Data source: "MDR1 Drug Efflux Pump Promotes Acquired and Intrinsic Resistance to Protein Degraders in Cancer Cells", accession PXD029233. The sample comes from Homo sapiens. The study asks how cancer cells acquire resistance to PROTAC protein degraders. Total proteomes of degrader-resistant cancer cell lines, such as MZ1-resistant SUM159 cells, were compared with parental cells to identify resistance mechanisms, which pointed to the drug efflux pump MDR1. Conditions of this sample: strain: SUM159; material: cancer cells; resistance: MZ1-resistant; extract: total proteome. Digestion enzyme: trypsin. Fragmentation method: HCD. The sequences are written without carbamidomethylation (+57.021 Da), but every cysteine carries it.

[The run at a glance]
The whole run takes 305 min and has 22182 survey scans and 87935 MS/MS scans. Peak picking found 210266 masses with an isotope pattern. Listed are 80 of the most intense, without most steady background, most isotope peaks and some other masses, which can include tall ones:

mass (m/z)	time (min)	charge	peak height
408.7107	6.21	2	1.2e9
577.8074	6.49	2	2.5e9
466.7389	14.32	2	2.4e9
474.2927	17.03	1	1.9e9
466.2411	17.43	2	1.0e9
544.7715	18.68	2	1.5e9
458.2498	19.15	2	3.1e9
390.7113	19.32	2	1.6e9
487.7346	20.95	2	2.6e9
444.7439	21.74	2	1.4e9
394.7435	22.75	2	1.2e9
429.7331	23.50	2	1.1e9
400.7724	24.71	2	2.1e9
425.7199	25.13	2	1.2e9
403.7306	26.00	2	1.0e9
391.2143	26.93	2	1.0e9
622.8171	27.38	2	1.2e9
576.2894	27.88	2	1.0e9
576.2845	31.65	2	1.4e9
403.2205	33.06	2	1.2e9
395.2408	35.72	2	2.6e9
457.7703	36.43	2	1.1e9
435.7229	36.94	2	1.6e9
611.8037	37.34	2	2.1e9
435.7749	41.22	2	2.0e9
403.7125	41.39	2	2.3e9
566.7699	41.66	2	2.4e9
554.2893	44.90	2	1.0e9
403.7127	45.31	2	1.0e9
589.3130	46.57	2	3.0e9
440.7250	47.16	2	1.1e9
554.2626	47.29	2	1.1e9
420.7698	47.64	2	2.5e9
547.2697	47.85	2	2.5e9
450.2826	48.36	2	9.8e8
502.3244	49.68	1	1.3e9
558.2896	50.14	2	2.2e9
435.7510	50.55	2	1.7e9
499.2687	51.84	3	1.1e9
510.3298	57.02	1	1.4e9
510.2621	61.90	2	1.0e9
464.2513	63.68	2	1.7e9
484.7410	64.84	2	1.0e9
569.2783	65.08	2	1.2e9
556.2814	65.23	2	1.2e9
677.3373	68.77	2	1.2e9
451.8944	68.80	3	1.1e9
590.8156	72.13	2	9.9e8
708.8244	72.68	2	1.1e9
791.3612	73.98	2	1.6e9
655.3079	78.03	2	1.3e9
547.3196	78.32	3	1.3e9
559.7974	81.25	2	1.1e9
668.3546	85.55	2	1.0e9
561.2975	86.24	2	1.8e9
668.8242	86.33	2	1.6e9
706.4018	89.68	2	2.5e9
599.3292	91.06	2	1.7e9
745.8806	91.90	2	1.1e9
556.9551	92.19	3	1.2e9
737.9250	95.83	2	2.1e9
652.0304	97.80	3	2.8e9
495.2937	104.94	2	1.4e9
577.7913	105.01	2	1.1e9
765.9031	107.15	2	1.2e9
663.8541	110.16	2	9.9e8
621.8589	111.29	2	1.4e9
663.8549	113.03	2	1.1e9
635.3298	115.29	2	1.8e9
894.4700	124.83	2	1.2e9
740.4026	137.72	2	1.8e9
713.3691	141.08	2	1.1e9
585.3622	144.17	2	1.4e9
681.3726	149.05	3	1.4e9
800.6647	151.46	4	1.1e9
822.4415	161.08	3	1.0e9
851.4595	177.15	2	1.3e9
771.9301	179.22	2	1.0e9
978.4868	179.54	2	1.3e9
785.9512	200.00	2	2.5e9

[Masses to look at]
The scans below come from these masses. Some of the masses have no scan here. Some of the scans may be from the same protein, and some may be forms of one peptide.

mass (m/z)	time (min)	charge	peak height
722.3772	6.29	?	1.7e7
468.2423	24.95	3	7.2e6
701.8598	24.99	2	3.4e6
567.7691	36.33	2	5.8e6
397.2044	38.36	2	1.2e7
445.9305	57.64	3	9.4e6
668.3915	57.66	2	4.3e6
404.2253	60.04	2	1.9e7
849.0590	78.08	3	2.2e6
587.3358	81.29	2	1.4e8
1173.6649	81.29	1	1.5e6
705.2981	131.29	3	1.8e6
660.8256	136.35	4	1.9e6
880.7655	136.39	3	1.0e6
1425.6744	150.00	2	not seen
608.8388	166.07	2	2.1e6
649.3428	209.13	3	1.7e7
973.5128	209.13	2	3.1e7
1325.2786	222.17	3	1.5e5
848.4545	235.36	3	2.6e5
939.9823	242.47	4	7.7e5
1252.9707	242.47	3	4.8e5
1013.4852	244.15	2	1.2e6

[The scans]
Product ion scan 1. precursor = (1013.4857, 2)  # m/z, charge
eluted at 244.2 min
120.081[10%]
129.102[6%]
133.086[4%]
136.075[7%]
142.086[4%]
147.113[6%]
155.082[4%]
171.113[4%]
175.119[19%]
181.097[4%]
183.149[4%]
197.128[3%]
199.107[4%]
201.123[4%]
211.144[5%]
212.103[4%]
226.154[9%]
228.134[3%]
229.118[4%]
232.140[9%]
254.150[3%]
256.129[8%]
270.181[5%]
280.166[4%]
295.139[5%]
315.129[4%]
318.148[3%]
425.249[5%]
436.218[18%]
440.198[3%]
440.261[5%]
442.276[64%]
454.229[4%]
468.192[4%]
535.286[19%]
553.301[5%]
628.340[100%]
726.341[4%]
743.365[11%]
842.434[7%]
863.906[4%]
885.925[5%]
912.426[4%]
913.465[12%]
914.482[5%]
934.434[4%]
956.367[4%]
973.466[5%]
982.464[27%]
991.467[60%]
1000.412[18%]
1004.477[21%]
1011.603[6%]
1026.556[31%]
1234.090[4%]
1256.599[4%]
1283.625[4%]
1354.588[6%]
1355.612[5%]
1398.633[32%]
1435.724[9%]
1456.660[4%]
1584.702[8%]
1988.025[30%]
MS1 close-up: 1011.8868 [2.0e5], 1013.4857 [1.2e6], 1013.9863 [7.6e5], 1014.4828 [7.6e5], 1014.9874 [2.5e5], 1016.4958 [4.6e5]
Proposed sequence: VNPT(+79.97)VFFDIAVDGEPLGR (0.95)
Ions assigned:
| m/z | ion |
|---|---|
| 175.12 | y1 +R |
| 232.14 | y2 +G |
| 442.28 | y4 +PL |
| 628.34 | y6 +GE |
| 743.37 | y7 +D |
| 842.43 | y8 +V |
| 913.47 | y9 +A |
| 1026.56 | y10 +I |
| 1435.72 | y13 +FFD |
| 1000.41 | b8 |
| 1398.63 | b12 |
| 1584.70 | b14 +GE |
| 425.25 | y4-NH3 |
| 726.34 | y7-NH3 |
| 1004.48 | prec-H2O 2+ |
| 171.11 | AV internal |
| 183.15 | PL-CO internal |
| 201.12 | DI-CO internal |
| 211.14 | PL internal |
| 212.10 | NP internal |
| 229.12 | DI internal |
| 120.08 | immonium F |

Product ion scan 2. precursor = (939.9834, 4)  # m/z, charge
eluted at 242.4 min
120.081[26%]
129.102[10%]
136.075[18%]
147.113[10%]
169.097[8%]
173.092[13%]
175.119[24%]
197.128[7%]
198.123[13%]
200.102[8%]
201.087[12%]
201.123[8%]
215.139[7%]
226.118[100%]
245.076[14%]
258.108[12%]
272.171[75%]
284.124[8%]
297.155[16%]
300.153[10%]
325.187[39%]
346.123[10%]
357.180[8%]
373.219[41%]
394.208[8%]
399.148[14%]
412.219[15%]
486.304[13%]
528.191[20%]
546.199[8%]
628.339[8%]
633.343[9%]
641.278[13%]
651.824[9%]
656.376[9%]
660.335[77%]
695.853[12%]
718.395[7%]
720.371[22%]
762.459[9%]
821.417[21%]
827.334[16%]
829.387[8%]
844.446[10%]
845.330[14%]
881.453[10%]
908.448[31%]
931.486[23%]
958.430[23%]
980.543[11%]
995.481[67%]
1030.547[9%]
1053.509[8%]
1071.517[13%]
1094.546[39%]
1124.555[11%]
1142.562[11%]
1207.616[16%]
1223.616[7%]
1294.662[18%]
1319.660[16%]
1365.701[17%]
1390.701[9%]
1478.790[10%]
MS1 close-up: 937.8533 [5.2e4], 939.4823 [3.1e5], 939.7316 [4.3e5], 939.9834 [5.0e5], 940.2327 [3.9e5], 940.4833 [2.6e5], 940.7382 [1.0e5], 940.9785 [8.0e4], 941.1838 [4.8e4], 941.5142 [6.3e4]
Proposed sequence: EATDELDALLASLTENLIDHTVAPQVSSTSM(+15.99)ITPR at M+2 (0.80) / EATDELDALLASLTEN(+0.98)LIDHTVAPQVSSTSM(+15.99)ITPR at M+1 (0.20)
Deamidation and a 13C precursor both add about 1 Da.
Ions assigned (top candidate):
| m/z | ion |
|---|---|
| 175.12 | y1 +R |
| 272.17 | y2 +P |
| 373.22 | y3 +T |
| 486.30 | y4 +I |
| 633.34 | y5 +M(+15.99) |
| 720.37 | y6 +S |
| 821.42 | y7 +T |
| 908.45 | y8 +S |
| 995.48 | y9 +S |
| 1094.55 | y10 +V |
| 1319.66 | y12 +PQ |
| 660.34 | y12 2+ |
| 1390.70 | y13 +A |
| 695.85 | y13 2+ |
| 201.09 | b2 +EA |
| 546.20 | b5 +TDE |
| 958.43 | b9 |
| 1071.52 | b10 +L |
| 1142.56 | b11 +A |
| 656.38 | y6-CH4SO |
| 844.45 | y8-CH4SO |
| 931.49 | y9-CH4SO |
| 1030.55 | y10-CH4SO |
| 628.34 | y12-CH4SO 2+ |
| 651.82 | y12-NH3 2+ |
| 284.12 | b3-H2O |
| 399.15 | b4-H2O |
| 528.19 | b5-H2O |
| 641.28 | b6-H2O |
| 827.33 | b8-H2O |
| 1053.51 | b10-H2O |
| 1124.56 | b11-H2O |
| 173.09 | a2 |
| 169.10 | AP internal |
| 197.13 | LT-H2O internal |
| 198.12 | PQ-CO internal |
| 201.12 | SL internal |
| 215.14 | LT internal |
| 226.12 | PQ internal |
| 245.08 | DE internal |
| 297.16 | APQ internal |
| 300.15 | LDA internal |
| 325.19 | PQV internal |
| 346.12 | TDE internal |
| 357.18 | ENL internal |
| 412.22 | PQVS internal |

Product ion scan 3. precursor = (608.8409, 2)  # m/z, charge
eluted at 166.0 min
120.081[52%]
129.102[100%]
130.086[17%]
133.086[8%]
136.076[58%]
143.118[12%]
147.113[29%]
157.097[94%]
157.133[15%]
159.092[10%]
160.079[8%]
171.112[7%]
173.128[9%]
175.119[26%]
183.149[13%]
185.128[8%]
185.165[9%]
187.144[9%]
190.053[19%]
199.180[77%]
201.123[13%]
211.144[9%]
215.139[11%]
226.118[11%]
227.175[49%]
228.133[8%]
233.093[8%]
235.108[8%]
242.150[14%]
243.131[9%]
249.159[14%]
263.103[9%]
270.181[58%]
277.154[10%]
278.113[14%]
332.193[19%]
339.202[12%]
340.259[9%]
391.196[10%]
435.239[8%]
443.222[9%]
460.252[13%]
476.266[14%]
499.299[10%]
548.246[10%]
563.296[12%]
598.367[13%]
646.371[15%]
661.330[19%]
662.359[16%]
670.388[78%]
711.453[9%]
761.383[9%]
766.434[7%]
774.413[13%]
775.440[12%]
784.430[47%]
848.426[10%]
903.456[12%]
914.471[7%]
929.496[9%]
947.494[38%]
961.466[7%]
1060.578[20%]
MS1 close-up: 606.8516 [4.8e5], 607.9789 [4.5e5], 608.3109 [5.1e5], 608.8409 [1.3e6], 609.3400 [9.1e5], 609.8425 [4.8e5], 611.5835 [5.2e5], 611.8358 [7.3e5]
Proposed sequence: (+43.01)-ILYNPLQGQK (0.85)
Ions assigned:
| m/z | ion |
|---|---|
| 147.11 | y1 +K |
| 332.19 | y3 +GQ |
| 460.25 | y4 +Q |
| 670.39 | y6 +PL |
| 784.43 | y7 +N |
| 947.49 | y8 +Y |
| 1060.58 | y9 +L |
| 157.10 | b1 +(+43.01)-I |
| 270.18 | b2 +L |
| 130.09 | y1-NH3 |
| 443.22 | y4-NH3 |
| 129.10 | a1 |
| 183.15 | PL-CO internal |
| 211.14 | PL internal |
| 242.15 | LQ internal |
| 249.16 | LY-CO internal |
| 277.15 | LY internal |
| 278.11 | YN internal |
| 339.20 | PLQ internal |
| 391.20 | LYN internal |
| 136.08 | immonium Y |

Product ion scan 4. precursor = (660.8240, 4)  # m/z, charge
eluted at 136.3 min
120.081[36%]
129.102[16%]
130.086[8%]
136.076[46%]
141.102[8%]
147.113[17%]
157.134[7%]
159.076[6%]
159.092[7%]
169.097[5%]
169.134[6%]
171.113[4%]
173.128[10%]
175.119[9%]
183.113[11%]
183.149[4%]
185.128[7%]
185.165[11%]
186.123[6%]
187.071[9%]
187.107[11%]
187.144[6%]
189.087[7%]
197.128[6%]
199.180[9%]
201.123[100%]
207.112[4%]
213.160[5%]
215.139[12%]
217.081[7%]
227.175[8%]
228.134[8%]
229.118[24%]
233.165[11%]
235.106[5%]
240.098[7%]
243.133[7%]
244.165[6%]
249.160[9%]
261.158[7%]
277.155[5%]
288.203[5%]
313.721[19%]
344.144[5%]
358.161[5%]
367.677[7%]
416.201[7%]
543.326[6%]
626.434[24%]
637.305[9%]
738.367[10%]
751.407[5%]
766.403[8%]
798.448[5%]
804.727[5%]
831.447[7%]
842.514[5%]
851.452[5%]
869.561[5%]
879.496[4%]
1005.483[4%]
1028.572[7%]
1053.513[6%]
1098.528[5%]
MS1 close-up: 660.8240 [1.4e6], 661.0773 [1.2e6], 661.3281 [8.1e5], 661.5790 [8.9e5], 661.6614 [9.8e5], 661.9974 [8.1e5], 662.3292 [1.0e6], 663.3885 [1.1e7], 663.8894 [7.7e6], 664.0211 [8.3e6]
Proposed sequence: DLDTGEEVTRDFAYGETDPLIRK (0.90)
Ions assigned:
| m/z | ion |
|---|---|
| 147.11 | y1 +K |
| 626.43 | y5 |
| 313.72 | y5 2+ |
| 842.51 | y7 +TD |
| 1028.57 | y9 +GE |
| 804.73 | y21 3+ |
| 229.12 | b2 +DL |
| 344.14 | b3 +D |
| 129.10 | y1-H2O |
| 130.09 | y1-NH3 |
| 201.12 | a2 |
| 159.08 | TG internal |
| 187.07 | GE internal |
| 189.09 | DT-CO internal |
| 199.18 | LI-CO internal |
| 207.11 | AY-CO internal |
| 217.08 | DT internal |
| 227.18 | LI internal |
| 235.11 | AY internal |
| 358.16 | EEV internal |
| 120.08 | immonium F |
| 136.08 | immonium Y |

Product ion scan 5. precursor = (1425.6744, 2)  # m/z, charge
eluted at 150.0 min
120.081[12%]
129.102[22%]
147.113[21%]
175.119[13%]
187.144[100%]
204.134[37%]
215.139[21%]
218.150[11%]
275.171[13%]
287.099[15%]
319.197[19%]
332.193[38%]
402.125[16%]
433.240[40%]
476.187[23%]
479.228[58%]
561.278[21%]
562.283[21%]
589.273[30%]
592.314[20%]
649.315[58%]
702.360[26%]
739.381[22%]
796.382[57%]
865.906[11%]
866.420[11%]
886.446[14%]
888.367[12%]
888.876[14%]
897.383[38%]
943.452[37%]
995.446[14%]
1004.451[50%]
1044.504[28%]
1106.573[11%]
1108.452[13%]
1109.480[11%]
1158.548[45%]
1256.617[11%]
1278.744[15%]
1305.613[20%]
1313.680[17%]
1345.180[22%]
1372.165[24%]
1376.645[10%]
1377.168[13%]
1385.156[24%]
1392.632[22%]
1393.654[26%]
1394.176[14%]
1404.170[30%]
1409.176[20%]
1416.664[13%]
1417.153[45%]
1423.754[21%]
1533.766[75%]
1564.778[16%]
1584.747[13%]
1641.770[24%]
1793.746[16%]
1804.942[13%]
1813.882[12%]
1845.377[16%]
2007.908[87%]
Proposed sequence: unknown

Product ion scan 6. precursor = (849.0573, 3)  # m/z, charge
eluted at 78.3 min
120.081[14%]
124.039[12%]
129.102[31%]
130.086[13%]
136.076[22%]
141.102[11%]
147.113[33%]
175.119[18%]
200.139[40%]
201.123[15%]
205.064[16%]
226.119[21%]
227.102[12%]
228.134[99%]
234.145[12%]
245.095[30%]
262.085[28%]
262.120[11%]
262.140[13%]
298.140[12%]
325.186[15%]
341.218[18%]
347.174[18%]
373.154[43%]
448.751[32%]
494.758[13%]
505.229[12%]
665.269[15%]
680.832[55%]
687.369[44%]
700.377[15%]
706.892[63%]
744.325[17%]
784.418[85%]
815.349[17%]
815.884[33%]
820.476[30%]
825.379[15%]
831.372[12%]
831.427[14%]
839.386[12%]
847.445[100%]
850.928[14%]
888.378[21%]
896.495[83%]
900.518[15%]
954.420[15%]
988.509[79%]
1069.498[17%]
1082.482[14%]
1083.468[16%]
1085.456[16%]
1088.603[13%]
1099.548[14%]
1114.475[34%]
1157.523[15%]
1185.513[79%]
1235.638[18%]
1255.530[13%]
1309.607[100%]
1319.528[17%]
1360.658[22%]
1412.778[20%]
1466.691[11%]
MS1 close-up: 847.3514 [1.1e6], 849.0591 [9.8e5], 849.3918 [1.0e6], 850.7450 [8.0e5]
Proposed sequence: GASDRDAASGPEAPM(+15.99)QPGFPENLSK (0.90)
Ions assigned:
| m/z | ion |
|---|---|
| 147.11 | y1 +K |
| 234.15 | y2 +S |
| 687.37 | y6 |
| 988.51 | y9 +PGF |
| 494.76 | y9 2+ |
| 1360.66 | y12 +PM(+15.99)Q |
| 680.83 | y12 2+ |
| 744.33 | b8 |
| 888.38 | b10 +SG |
| 1114.48 | b12 +PE |
| 1185.51 | b13 +A |
| 129.10 | y1-H2O |
| 130.09 | y1-NH3 |
| 1099.55 | y10-NH3 |
| 1157.52 | a13 |
| 298.14 | PEA internal |
| 373.15 | PM(+15.99)Q internal |
| 120.08 | immonium F |

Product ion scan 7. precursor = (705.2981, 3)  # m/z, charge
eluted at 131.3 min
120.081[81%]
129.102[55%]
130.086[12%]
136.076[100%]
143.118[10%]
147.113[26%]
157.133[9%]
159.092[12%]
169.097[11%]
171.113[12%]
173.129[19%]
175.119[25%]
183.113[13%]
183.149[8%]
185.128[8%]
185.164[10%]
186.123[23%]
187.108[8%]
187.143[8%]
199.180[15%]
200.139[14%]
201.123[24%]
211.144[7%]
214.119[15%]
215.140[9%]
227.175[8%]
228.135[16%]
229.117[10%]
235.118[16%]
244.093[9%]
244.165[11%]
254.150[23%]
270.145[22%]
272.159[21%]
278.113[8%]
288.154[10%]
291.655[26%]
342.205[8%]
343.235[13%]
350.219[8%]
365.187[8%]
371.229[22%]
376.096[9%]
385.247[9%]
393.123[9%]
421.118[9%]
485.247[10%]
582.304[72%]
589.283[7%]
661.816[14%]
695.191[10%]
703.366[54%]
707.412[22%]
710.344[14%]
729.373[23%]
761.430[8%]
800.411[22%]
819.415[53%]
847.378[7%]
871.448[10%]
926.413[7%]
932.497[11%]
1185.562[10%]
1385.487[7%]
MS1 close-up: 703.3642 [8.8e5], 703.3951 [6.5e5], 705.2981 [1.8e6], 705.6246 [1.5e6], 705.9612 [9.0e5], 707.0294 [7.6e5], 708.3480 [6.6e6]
Proposed sequence: CN(-17.03)YNCPHANEAAFPFYR (0.70)
Ions assigned:
| m/z | ion |
|---|---|
| 175.12 | y1 +R |
| 485.25 | y3 +FY |
| 582.30 | y4 +P |
| 291.66 | y4 2+ |
| 729.37 | y5 +F |
| 365.19 | y5 2+ |
| 800.41 | y6 +A |
| 871.45 | y7 +A |
| 1185.56 | y10 +ANE |
| 661.82 | y11 2+ +H |
| 710.34 | y12 2+ +P |
| 847.38 | y14 2+ +NC |
| 421.12 | b3 +CN(-17.03)Y |
| 695.19 | b5 +NC |
| 1385.49 | b12 |
| 393.12 | a3 |
| 120.08 | immonium F |
| 136.08 | immonium Y |

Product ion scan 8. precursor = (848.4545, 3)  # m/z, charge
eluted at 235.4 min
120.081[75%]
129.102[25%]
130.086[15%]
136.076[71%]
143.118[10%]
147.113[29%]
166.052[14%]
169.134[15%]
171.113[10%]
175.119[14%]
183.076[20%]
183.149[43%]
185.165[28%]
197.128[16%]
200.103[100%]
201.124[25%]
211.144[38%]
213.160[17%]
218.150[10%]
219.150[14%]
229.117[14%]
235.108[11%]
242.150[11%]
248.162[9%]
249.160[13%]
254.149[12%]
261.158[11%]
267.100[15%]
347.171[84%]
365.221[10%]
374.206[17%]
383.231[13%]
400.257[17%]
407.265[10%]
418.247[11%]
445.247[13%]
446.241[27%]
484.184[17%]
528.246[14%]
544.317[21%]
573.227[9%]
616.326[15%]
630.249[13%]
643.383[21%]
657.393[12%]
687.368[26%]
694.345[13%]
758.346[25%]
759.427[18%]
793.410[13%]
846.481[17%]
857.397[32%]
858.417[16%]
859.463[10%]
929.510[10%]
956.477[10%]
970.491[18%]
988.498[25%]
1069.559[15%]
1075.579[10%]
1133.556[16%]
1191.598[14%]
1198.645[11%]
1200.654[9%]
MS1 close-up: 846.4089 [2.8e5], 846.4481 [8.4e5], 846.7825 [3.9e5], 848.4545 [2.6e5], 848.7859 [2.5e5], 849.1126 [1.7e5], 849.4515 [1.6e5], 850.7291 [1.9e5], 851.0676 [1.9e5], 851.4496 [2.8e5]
Proposed sequence: LVPLYAVVSEEPIYIVTEFM(+15.99)SK (0.90)
Ions assigned:
| m/z | ion |
|---|---|
| 147.11 | y1 +K |
| 528.25 | y4 +FM(+15.99)S |
| 758.35 | y6 +TE |
| 857.40 | y7 +V |
| 970.49 | y8 +I |
| 1133.56 | y9 +Y |
| 213.16 | b2 +LV |
| 657.39 | b6 |
| 1200.65 | b11 |
| 129.10 | y1-H2O |
| 130.09 | y1-NH3 |
| 694.35 | y6-CH4SO |
| 793.41 | y7-CH4SO |
| 1069.56 | y9-CH4SO |
| 185.17 | a2 |
| 374.21 | PLY internal |
| 445.25 | PLYA internal |
| 643.38 | PLYAVV internal |
| 120.08 | immonium F |
| 136.08 | immonium Y |

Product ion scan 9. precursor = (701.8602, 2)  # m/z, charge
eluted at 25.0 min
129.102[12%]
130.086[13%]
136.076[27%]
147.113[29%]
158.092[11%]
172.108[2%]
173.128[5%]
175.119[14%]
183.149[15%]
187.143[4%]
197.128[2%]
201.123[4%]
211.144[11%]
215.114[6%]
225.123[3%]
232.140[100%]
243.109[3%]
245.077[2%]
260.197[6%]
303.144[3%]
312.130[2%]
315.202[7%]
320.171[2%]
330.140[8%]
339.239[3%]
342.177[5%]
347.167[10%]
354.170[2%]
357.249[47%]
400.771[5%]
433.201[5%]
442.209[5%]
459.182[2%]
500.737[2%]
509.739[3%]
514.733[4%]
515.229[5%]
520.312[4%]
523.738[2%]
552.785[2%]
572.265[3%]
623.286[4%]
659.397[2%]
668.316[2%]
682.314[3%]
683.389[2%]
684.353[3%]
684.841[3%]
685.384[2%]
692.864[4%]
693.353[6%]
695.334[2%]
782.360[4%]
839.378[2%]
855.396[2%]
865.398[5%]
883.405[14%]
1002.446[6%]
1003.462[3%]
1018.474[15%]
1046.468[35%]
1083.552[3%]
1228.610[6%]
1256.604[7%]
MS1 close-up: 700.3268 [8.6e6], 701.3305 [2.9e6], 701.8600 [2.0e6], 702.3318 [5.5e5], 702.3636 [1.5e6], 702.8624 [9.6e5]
Proposed sequence: YRGQYNTYPIK (0.99)
Ions assigned:
| m/z | ion |
|---|---|
| 147.11 | y1 +K |
| 260.20 | y2 +I |
| 357.25 | y3 +P |
| 520.31 | y4 +Y |
| 1083.55 | y9 |
| 320.17 | b2 +YR |
| 668.32 | b5 +GQY |
| 782.36 | b6 +N |
| 883.41 | b7 +T |
| 442.21 | b7 2+ |
| 1046.47 | b8 +Y |
| 523.74 | b8 2+ |
| 572.27 | b9 2+ +P |
| 1256.60 | b10 +I |
| 129.10 | y1-H2O |
| 130.09 | y1-NH3 |
| 339.24 | y3-H2O |
| 303.14 | b2-NH3 |
| 865.40 | b7-H2O |
| 433.20 | b7-H2O 2+ |
| 514.73 | b8-H2O 2+ |
| 515.23 | b8-NH3 2+ |
| 1018.47 | a8 |
| 1228.61 | a10 |
| 693.35 | prec-NH3 2+ |
| 183.15 | PI-CO internal |
| 211.14 | PI internal |
| 136.08 | immonium Y |

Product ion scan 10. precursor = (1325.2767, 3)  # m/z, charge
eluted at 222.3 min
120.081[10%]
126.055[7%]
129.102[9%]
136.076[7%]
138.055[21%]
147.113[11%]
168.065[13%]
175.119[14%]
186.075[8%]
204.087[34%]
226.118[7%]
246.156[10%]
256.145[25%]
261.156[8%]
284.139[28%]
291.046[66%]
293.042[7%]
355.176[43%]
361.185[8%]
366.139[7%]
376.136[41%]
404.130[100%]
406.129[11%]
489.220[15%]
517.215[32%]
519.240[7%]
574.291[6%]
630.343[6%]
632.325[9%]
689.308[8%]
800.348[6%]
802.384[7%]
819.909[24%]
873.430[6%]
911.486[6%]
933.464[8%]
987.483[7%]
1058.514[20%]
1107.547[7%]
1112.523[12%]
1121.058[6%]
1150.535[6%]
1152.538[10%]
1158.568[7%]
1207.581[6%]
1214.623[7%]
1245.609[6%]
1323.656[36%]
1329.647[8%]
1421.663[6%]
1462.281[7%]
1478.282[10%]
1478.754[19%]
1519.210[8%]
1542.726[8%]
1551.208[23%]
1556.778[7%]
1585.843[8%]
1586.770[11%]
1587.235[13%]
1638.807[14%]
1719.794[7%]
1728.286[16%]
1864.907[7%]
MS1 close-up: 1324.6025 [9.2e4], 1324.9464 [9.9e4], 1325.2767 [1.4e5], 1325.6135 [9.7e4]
Proposed sequence: CM(+15.99)LLPWAPTDMLDLSSCTPEPPAEHYQAILEENK at M+1 (0.30) / CMLLPWAPTDM(+15.99)LDLSSCTPEPPAEHYQAILEENK at M+1 (0.25)
The fragments leave the site open.
Ions assigned (top candidate):
| m/z | ion |
|---|---|
| 147.11 | y1 +K |
| 261.16 | y2 +N |
| 519.24 | y4 +EE |
| 632.33 | y5 +L |
| 1638.81 | y14 |
| 819.91 | y14 2+ |
| 1864.91 | y16 +PE |
| 1150.54 | y20 2+ |
| 129.10 | y1-H2O |
| 136.08 | immonium Y |

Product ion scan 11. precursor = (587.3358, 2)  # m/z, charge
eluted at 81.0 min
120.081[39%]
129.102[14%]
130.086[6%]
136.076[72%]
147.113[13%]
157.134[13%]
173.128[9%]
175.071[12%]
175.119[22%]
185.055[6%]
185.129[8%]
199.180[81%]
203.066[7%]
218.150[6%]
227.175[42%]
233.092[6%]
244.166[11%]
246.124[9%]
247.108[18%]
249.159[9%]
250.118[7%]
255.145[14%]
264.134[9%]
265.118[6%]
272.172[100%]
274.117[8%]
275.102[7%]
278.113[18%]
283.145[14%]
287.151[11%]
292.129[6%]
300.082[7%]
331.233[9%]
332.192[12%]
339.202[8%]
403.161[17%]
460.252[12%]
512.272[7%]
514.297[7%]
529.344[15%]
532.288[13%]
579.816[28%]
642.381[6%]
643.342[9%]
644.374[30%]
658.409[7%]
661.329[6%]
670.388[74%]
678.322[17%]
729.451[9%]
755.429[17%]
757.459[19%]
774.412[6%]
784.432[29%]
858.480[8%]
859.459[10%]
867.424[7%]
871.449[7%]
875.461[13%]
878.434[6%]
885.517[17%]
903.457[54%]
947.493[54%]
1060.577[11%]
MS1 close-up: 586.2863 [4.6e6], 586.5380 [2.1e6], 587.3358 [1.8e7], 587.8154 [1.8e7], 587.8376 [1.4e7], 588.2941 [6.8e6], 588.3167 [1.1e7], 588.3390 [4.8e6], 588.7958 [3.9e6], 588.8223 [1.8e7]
Against scan 3, the neutral mass is about 43.01 Da lighter. The peaks in common include that scan's y1, y3, y4, y6, y7, y8 and y9. Shifted by that mass: scan 3's b2 to 227.18.
Proposed sequence: ILYNPLQGQK (0.99)
Ions assigned:
| m/z | ion |
|---|---|
| 147.11 | y1 +K |
| 332.19 | y3 +GQ |
| 460.25 | y4 +Q |
| 670.39 | y6 +PL |
| 784.43 | y7 +N |
| 947.49 | y8 +Y |
| 1060.58 | y9 +L |
| 227.18 | b2 +IL |
| 129.10 | y1-H2O |
| 130.09 | y1-NH3 |
| 199.18 | a2 |
| 339.20 | PLQ internal |
| 136.08 | immonium Y |

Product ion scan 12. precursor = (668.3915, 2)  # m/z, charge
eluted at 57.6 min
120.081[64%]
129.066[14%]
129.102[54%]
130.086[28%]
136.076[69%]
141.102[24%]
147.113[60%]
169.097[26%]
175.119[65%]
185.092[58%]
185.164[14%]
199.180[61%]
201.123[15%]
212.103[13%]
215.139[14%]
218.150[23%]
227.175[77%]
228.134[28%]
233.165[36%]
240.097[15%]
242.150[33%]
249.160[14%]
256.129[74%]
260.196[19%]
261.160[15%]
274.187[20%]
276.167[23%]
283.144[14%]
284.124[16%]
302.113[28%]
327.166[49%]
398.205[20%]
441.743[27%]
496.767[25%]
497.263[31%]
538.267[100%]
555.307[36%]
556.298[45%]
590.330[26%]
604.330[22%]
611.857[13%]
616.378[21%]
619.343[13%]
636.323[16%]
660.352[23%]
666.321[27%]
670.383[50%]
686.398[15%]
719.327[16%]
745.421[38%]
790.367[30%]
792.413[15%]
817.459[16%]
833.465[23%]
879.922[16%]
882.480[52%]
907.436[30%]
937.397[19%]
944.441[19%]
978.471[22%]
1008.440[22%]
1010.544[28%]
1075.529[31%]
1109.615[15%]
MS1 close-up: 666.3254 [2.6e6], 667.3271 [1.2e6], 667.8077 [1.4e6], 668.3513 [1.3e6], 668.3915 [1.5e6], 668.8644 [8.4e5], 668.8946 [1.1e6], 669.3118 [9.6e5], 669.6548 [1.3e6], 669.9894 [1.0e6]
Proposed sequence: LLVQHEINTLR (0.99)
Ions assigned:
| m/z | ion |
|---|---|
| 175.12 | y1 +R |
| 616.38 | y5 |
| 745.42 | y6 +E |
| 882.48 | y7 +H |
| 441.74 | y7 2+ |
| 1010.54 | y8 +Q |
| 1109.62 | y9 +V |
| 555.31 | y9 2+ |
| 227.18 | b2 +LL |
| 496.77 | y8-H2O 2+ |
| 497.26 | y8-NH3 2+ |
| 199.18 | a2 |

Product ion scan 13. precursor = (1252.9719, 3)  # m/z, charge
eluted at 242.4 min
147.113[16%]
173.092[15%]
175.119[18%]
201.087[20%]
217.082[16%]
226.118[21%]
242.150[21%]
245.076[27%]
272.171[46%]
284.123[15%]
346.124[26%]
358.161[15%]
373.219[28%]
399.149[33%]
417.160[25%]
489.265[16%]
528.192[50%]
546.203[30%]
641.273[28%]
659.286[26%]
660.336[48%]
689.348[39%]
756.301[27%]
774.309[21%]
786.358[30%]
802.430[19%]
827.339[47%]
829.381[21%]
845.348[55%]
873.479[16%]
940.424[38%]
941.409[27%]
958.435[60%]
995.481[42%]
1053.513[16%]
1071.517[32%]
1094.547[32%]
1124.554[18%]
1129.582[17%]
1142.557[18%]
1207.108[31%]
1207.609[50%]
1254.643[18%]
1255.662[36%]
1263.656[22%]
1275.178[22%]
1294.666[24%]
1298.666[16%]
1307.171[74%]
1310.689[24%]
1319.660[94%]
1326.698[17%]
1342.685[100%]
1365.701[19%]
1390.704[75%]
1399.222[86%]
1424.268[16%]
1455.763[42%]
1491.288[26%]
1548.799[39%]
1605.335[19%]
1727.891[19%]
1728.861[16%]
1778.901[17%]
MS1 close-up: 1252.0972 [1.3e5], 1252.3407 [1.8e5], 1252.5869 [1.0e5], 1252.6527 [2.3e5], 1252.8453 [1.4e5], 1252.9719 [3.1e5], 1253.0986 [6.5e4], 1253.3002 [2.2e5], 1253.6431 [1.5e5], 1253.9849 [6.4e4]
Proposed sequence: EATDELDALLASLTENLIDHTVAPQVSSTSM(+15.99)ITPR at M+2 (0.99)
Ions assigned:
| m/z | ion |
|---|---|
| 175.12 | y1 +R |
| 272.17 | y2 +P |
| 373.22 | y3 +T |
| 995.48 | y9 |
| 1094.55 | y10 +V |
| 1319.66 | y12 +PQ |
| 660.34 | y12 2+ |
| 1390.70 | y13 +A |
| 1727.89 | y16 +HTV |
| 1207.11 | y22 2+ |
| 1263.66 | y23 2+ +L |
| 1307.17 | y24 2+ +S |
| 1399.22 | y26 2+ +LA |
| 1455.76 | y27 2+ +L |
| 1491.29 | y28 2+ +A |
| 1548.80 | y29 2+ +D |
| 1605.34 | y30 2+ +L |
| 201.09 | b2 +EA |
| 417.16 | b4 +TD |
| 546.20 | b5 +E |
| 659.29 | b6 +L |
| 774.31 | b7 +D |
| 845.35 | b8 +A |
| 958.44 | b9 +L |
| 1071.52 | b10 +L |
| 1142.56 | b11 +A |
| 1342.69 | b13 +SL |
| 1255.66 | y12-CH4SO |
| 1326.70 | y13-CH4SO |
| 1778.90 | y17-CH4SO |
| 1254.64 | y23-H2O 2+ |
| 284.12 | b3-H2O |
| 399.15 | b4-H2O |
| 528.19 | b5-H2O |
| 641.27 | b6-H2O |
| 756.30 | b7-H2O |
| 827.34 | b8-H2O |
| 940.42 | b9-H2O |
| 1053.51 | b10-H2O |
| 1124.55 | b11-H2O |
| 173.09 | a2 |
| 217.08 | TD internal |
| 226.12 | PQ internal |
| 245.08 | DE internal |
| 346.12 | TDE internal |
| 358.16 | DEL internal |
| 1207.61 | y22 2+ iso1 |

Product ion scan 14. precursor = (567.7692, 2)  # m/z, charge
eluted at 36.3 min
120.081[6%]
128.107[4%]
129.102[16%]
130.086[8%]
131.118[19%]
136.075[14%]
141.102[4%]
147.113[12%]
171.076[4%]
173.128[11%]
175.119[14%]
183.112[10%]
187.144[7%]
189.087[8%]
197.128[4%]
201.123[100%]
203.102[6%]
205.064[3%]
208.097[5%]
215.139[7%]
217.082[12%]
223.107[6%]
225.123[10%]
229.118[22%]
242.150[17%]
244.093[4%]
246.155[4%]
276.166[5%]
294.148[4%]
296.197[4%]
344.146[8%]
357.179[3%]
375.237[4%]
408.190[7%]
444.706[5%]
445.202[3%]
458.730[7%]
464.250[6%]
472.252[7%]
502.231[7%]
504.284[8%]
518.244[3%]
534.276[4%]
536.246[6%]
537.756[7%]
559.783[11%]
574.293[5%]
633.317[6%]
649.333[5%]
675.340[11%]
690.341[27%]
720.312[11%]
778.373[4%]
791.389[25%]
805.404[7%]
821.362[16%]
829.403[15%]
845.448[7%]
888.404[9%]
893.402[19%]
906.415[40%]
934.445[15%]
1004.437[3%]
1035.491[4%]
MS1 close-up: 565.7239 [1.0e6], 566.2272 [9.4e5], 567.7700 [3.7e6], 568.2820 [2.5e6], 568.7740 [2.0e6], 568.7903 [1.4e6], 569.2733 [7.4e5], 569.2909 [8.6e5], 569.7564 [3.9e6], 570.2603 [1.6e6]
Proposed sequence: DLDTGEEVTR (0.99)
Ions assigned:
| m/z | ion |
|---|---|
| 175.12 | y1 +R |
| 276.17 | y2 +T |
| 375.24 | y3 +V |
| 633.32 | y5 +EE |
| 690.34 | y6 +G |
| 791.39 | y7 +T |
| 906.42 | y8 +D |
| 229.12 | b2 +DL |
| 344.15 | b3 +D |
| 888.40 | y8-H2O |
| 444.71 | y8-H2O 2+ |
| 201.12 | a2 |
| 189.09 | DT-CO internal |
| 217.08 | DT internal |

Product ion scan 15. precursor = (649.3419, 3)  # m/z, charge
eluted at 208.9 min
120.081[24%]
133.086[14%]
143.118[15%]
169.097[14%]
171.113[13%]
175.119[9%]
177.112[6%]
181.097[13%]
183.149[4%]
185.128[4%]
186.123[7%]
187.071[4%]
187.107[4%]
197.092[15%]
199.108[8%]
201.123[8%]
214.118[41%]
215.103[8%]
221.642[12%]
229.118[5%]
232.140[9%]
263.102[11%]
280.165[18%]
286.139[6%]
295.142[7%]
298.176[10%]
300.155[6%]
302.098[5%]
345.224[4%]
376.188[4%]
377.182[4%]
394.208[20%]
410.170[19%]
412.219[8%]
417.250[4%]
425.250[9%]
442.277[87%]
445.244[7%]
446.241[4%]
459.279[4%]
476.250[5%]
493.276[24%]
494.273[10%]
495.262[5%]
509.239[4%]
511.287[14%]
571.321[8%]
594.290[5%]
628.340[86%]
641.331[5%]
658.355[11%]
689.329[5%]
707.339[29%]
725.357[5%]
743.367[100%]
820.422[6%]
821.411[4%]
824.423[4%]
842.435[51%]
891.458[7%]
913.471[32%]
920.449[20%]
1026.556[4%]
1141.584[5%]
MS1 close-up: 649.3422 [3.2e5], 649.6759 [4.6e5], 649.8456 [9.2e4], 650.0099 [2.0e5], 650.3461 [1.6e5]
Compared with scan 1, the neutral mass is about 79.95 Da lighter. Shared peaks include scan 1's y1, y2, y4, y6, y7, y8, y9 and y10. Moved by the same mass: that scan's b8 to 920.45.
Proposed sequence: VNPTVFFDIAVDGEPLGR (0.99)
Ions assigned:
| m/z | ion |
|---|---|
| 175.12 | y1 +R |
| 232.14 | y2 +G |
| 345.22 | y3 +L |
| 442.28 | y4 +P |
| 221.64 | y4 2+ |
| 571.32 | y5 +E |
| 628.34 | y6 +G |
| 743.37 | y7 +D |
| 842.44 | y8 +V |
| 913.47 | y9 +A |
| 1026.56 | y10 +I |
| 1141.58 | y11 +D |
| 214.12 | b2 +VN |
| 412.22 | b4 +PT |
| 511.29 | b5 +V |
| 658.36 | b6 +F |
| 920.45 | b8 +FD |
| 425.25 | y4-NH3 |
| 725.36 | y7-H2O |
| 824.42 | y8-H2O |
| 197.09 | b2-NH3 |
| 394.21 | b4-H2O |
| 493.28 | b5-H2O |
| 641.33 | b6-NH3 |
| 186.12 | a2 |
| 143.12 | AV-CO internal |
| 171.11 | AV internal |
| 181.10 | PT-H2O internal |
| 185.13 | IA internal |
| 187.07 | GE internal |
| 187.11 | VD-CO internal |
| 199.11 | PT internal |
| 201.12 | TV internal |
| 215.10 | VD internal |
| 229.12 | DI internal |
| 263.10 | FD internal |
| 280.17 | PTV-H2O internal |
| 286.14 | AVD internal |
| 295.14 | FF internal |
| 298.18 | PTV internal |
| 300.16 | DIA internal |
| 302.10 | DGE internal |
| 376.19 | FDI internal |
| 410.17 | FFD internal |
| 445.24 | PTVF internal |
| 495.26 | TVFF internal |
| 509.24 | VFFD internal |
| 707.34 | PTVFFD internal |
| 120.08 | immonium F |

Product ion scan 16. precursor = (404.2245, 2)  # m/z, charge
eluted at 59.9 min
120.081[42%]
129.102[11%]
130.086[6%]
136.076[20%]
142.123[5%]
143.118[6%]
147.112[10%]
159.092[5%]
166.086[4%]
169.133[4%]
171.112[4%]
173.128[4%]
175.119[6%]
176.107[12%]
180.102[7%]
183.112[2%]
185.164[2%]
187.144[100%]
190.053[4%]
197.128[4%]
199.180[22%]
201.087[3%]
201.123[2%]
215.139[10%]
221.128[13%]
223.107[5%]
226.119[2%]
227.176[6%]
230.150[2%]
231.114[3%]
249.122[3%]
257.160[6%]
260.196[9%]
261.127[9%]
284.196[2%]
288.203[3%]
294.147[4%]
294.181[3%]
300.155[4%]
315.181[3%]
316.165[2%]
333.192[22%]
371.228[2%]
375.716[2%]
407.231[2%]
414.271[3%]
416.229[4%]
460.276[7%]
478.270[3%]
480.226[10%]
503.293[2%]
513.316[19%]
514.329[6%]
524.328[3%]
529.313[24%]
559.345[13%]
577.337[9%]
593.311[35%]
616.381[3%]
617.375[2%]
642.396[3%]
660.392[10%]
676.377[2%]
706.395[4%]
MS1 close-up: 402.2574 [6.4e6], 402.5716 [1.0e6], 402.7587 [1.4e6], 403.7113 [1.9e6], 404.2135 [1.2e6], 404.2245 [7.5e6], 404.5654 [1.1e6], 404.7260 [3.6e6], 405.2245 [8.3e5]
Proposed sequence: TLASM(+15.99)LR (0.90)
Ions assigned:
| m/z | ion |
|---|---|
| 175.12 | y1 +R |
| 288.20 | y2 +L |
| 593.31 | y5 +ASM(+15.99) |
| 706.40 | y6 +L |
| 215.14 | b2 +TL |
| 529.31 | y5-CH4SO |
| 642.40 | y6-CH4SO |
| 197.13 | b2-H2O |
| 187.14 | a2 |

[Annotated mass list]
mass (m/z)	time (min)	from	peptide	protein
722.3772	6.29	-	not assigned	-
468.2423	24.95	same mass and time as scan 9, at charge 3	YRGQYNTYPIK	SEC61A1
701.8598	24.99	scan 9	YRGQYNTYPIK	SEC61A1
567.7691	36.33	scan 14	DLDTGEEVTR	TTLL12
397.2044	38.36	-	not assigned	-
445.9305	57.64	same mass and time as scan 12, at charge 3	LLVQHEINTLR	RANBP2 (or a close relative)
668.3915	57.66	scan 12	LLVQHEINTLR	RANBP2 (or a close relative)
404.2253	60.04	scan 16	TLASM(+15.99)LR	CIP2A
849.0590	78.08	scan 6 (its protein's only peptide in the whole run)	GASDRDAASGPEAPM(+15.99)QPGFPENLSK	ADO (rests on one peptide)
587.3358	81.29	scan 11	ILYNPLQGQK	CCN1
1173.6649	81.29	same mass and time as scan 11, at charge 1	ILYNPLQGQK	CCN1
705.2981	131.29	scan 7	CN(-17.03)YNCPHANEAAFPFYR (uncertain)	CCN1, if the peptide is right
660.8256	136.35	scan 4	DLDTGEEVTRDFAYGETDPLIRK	TTLL12
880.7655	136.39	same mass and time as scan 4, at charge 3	DLDTGEEVTRDFAYGETDPLIRK	TTLL12
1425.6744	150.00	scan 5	not assigned	-
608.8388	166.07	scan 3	(+43.01)-ILYNPLQGQK	CCN1
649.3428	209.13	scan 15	VNPTVFFDIAVDGEPLGR	PPIA
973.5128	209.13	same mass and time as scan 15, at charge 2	VNPTVFFDIAVDGEPLGR	PPIA
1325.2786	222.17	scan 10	CM(+15.99)LLPWAPTDMLDLSSCTPEPPAEHYQAILEENK at M+1 (only a guess)	TTLL12, if the peptide is right
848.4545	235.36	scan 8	LVPLYAVVSEEPIYIVTEFM(+15.99)SK	YES1
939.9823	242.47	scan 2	EATDELDALLASLTENLIDHTVAPQVSSTSM(+15.99)ITPR at M+2 (uncertain)	EPB41L5
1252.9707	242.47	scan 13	EATDELDALLASLTENLIDHTVAPQVSSTSM(+15.99)ITPR at M+2	EPB41L5
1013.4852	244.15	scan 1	VNPT(+79.97)VFFDIAVDGEPLGR	PPIA

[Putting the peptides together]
- Scans 4 and 14: 2 peptides of Tubulin--tyrosine ligase-like protein 12 (TTLL12, Q14166). These scans cover residues 231-253 of its 644 residues. Scan 10 may belong here too.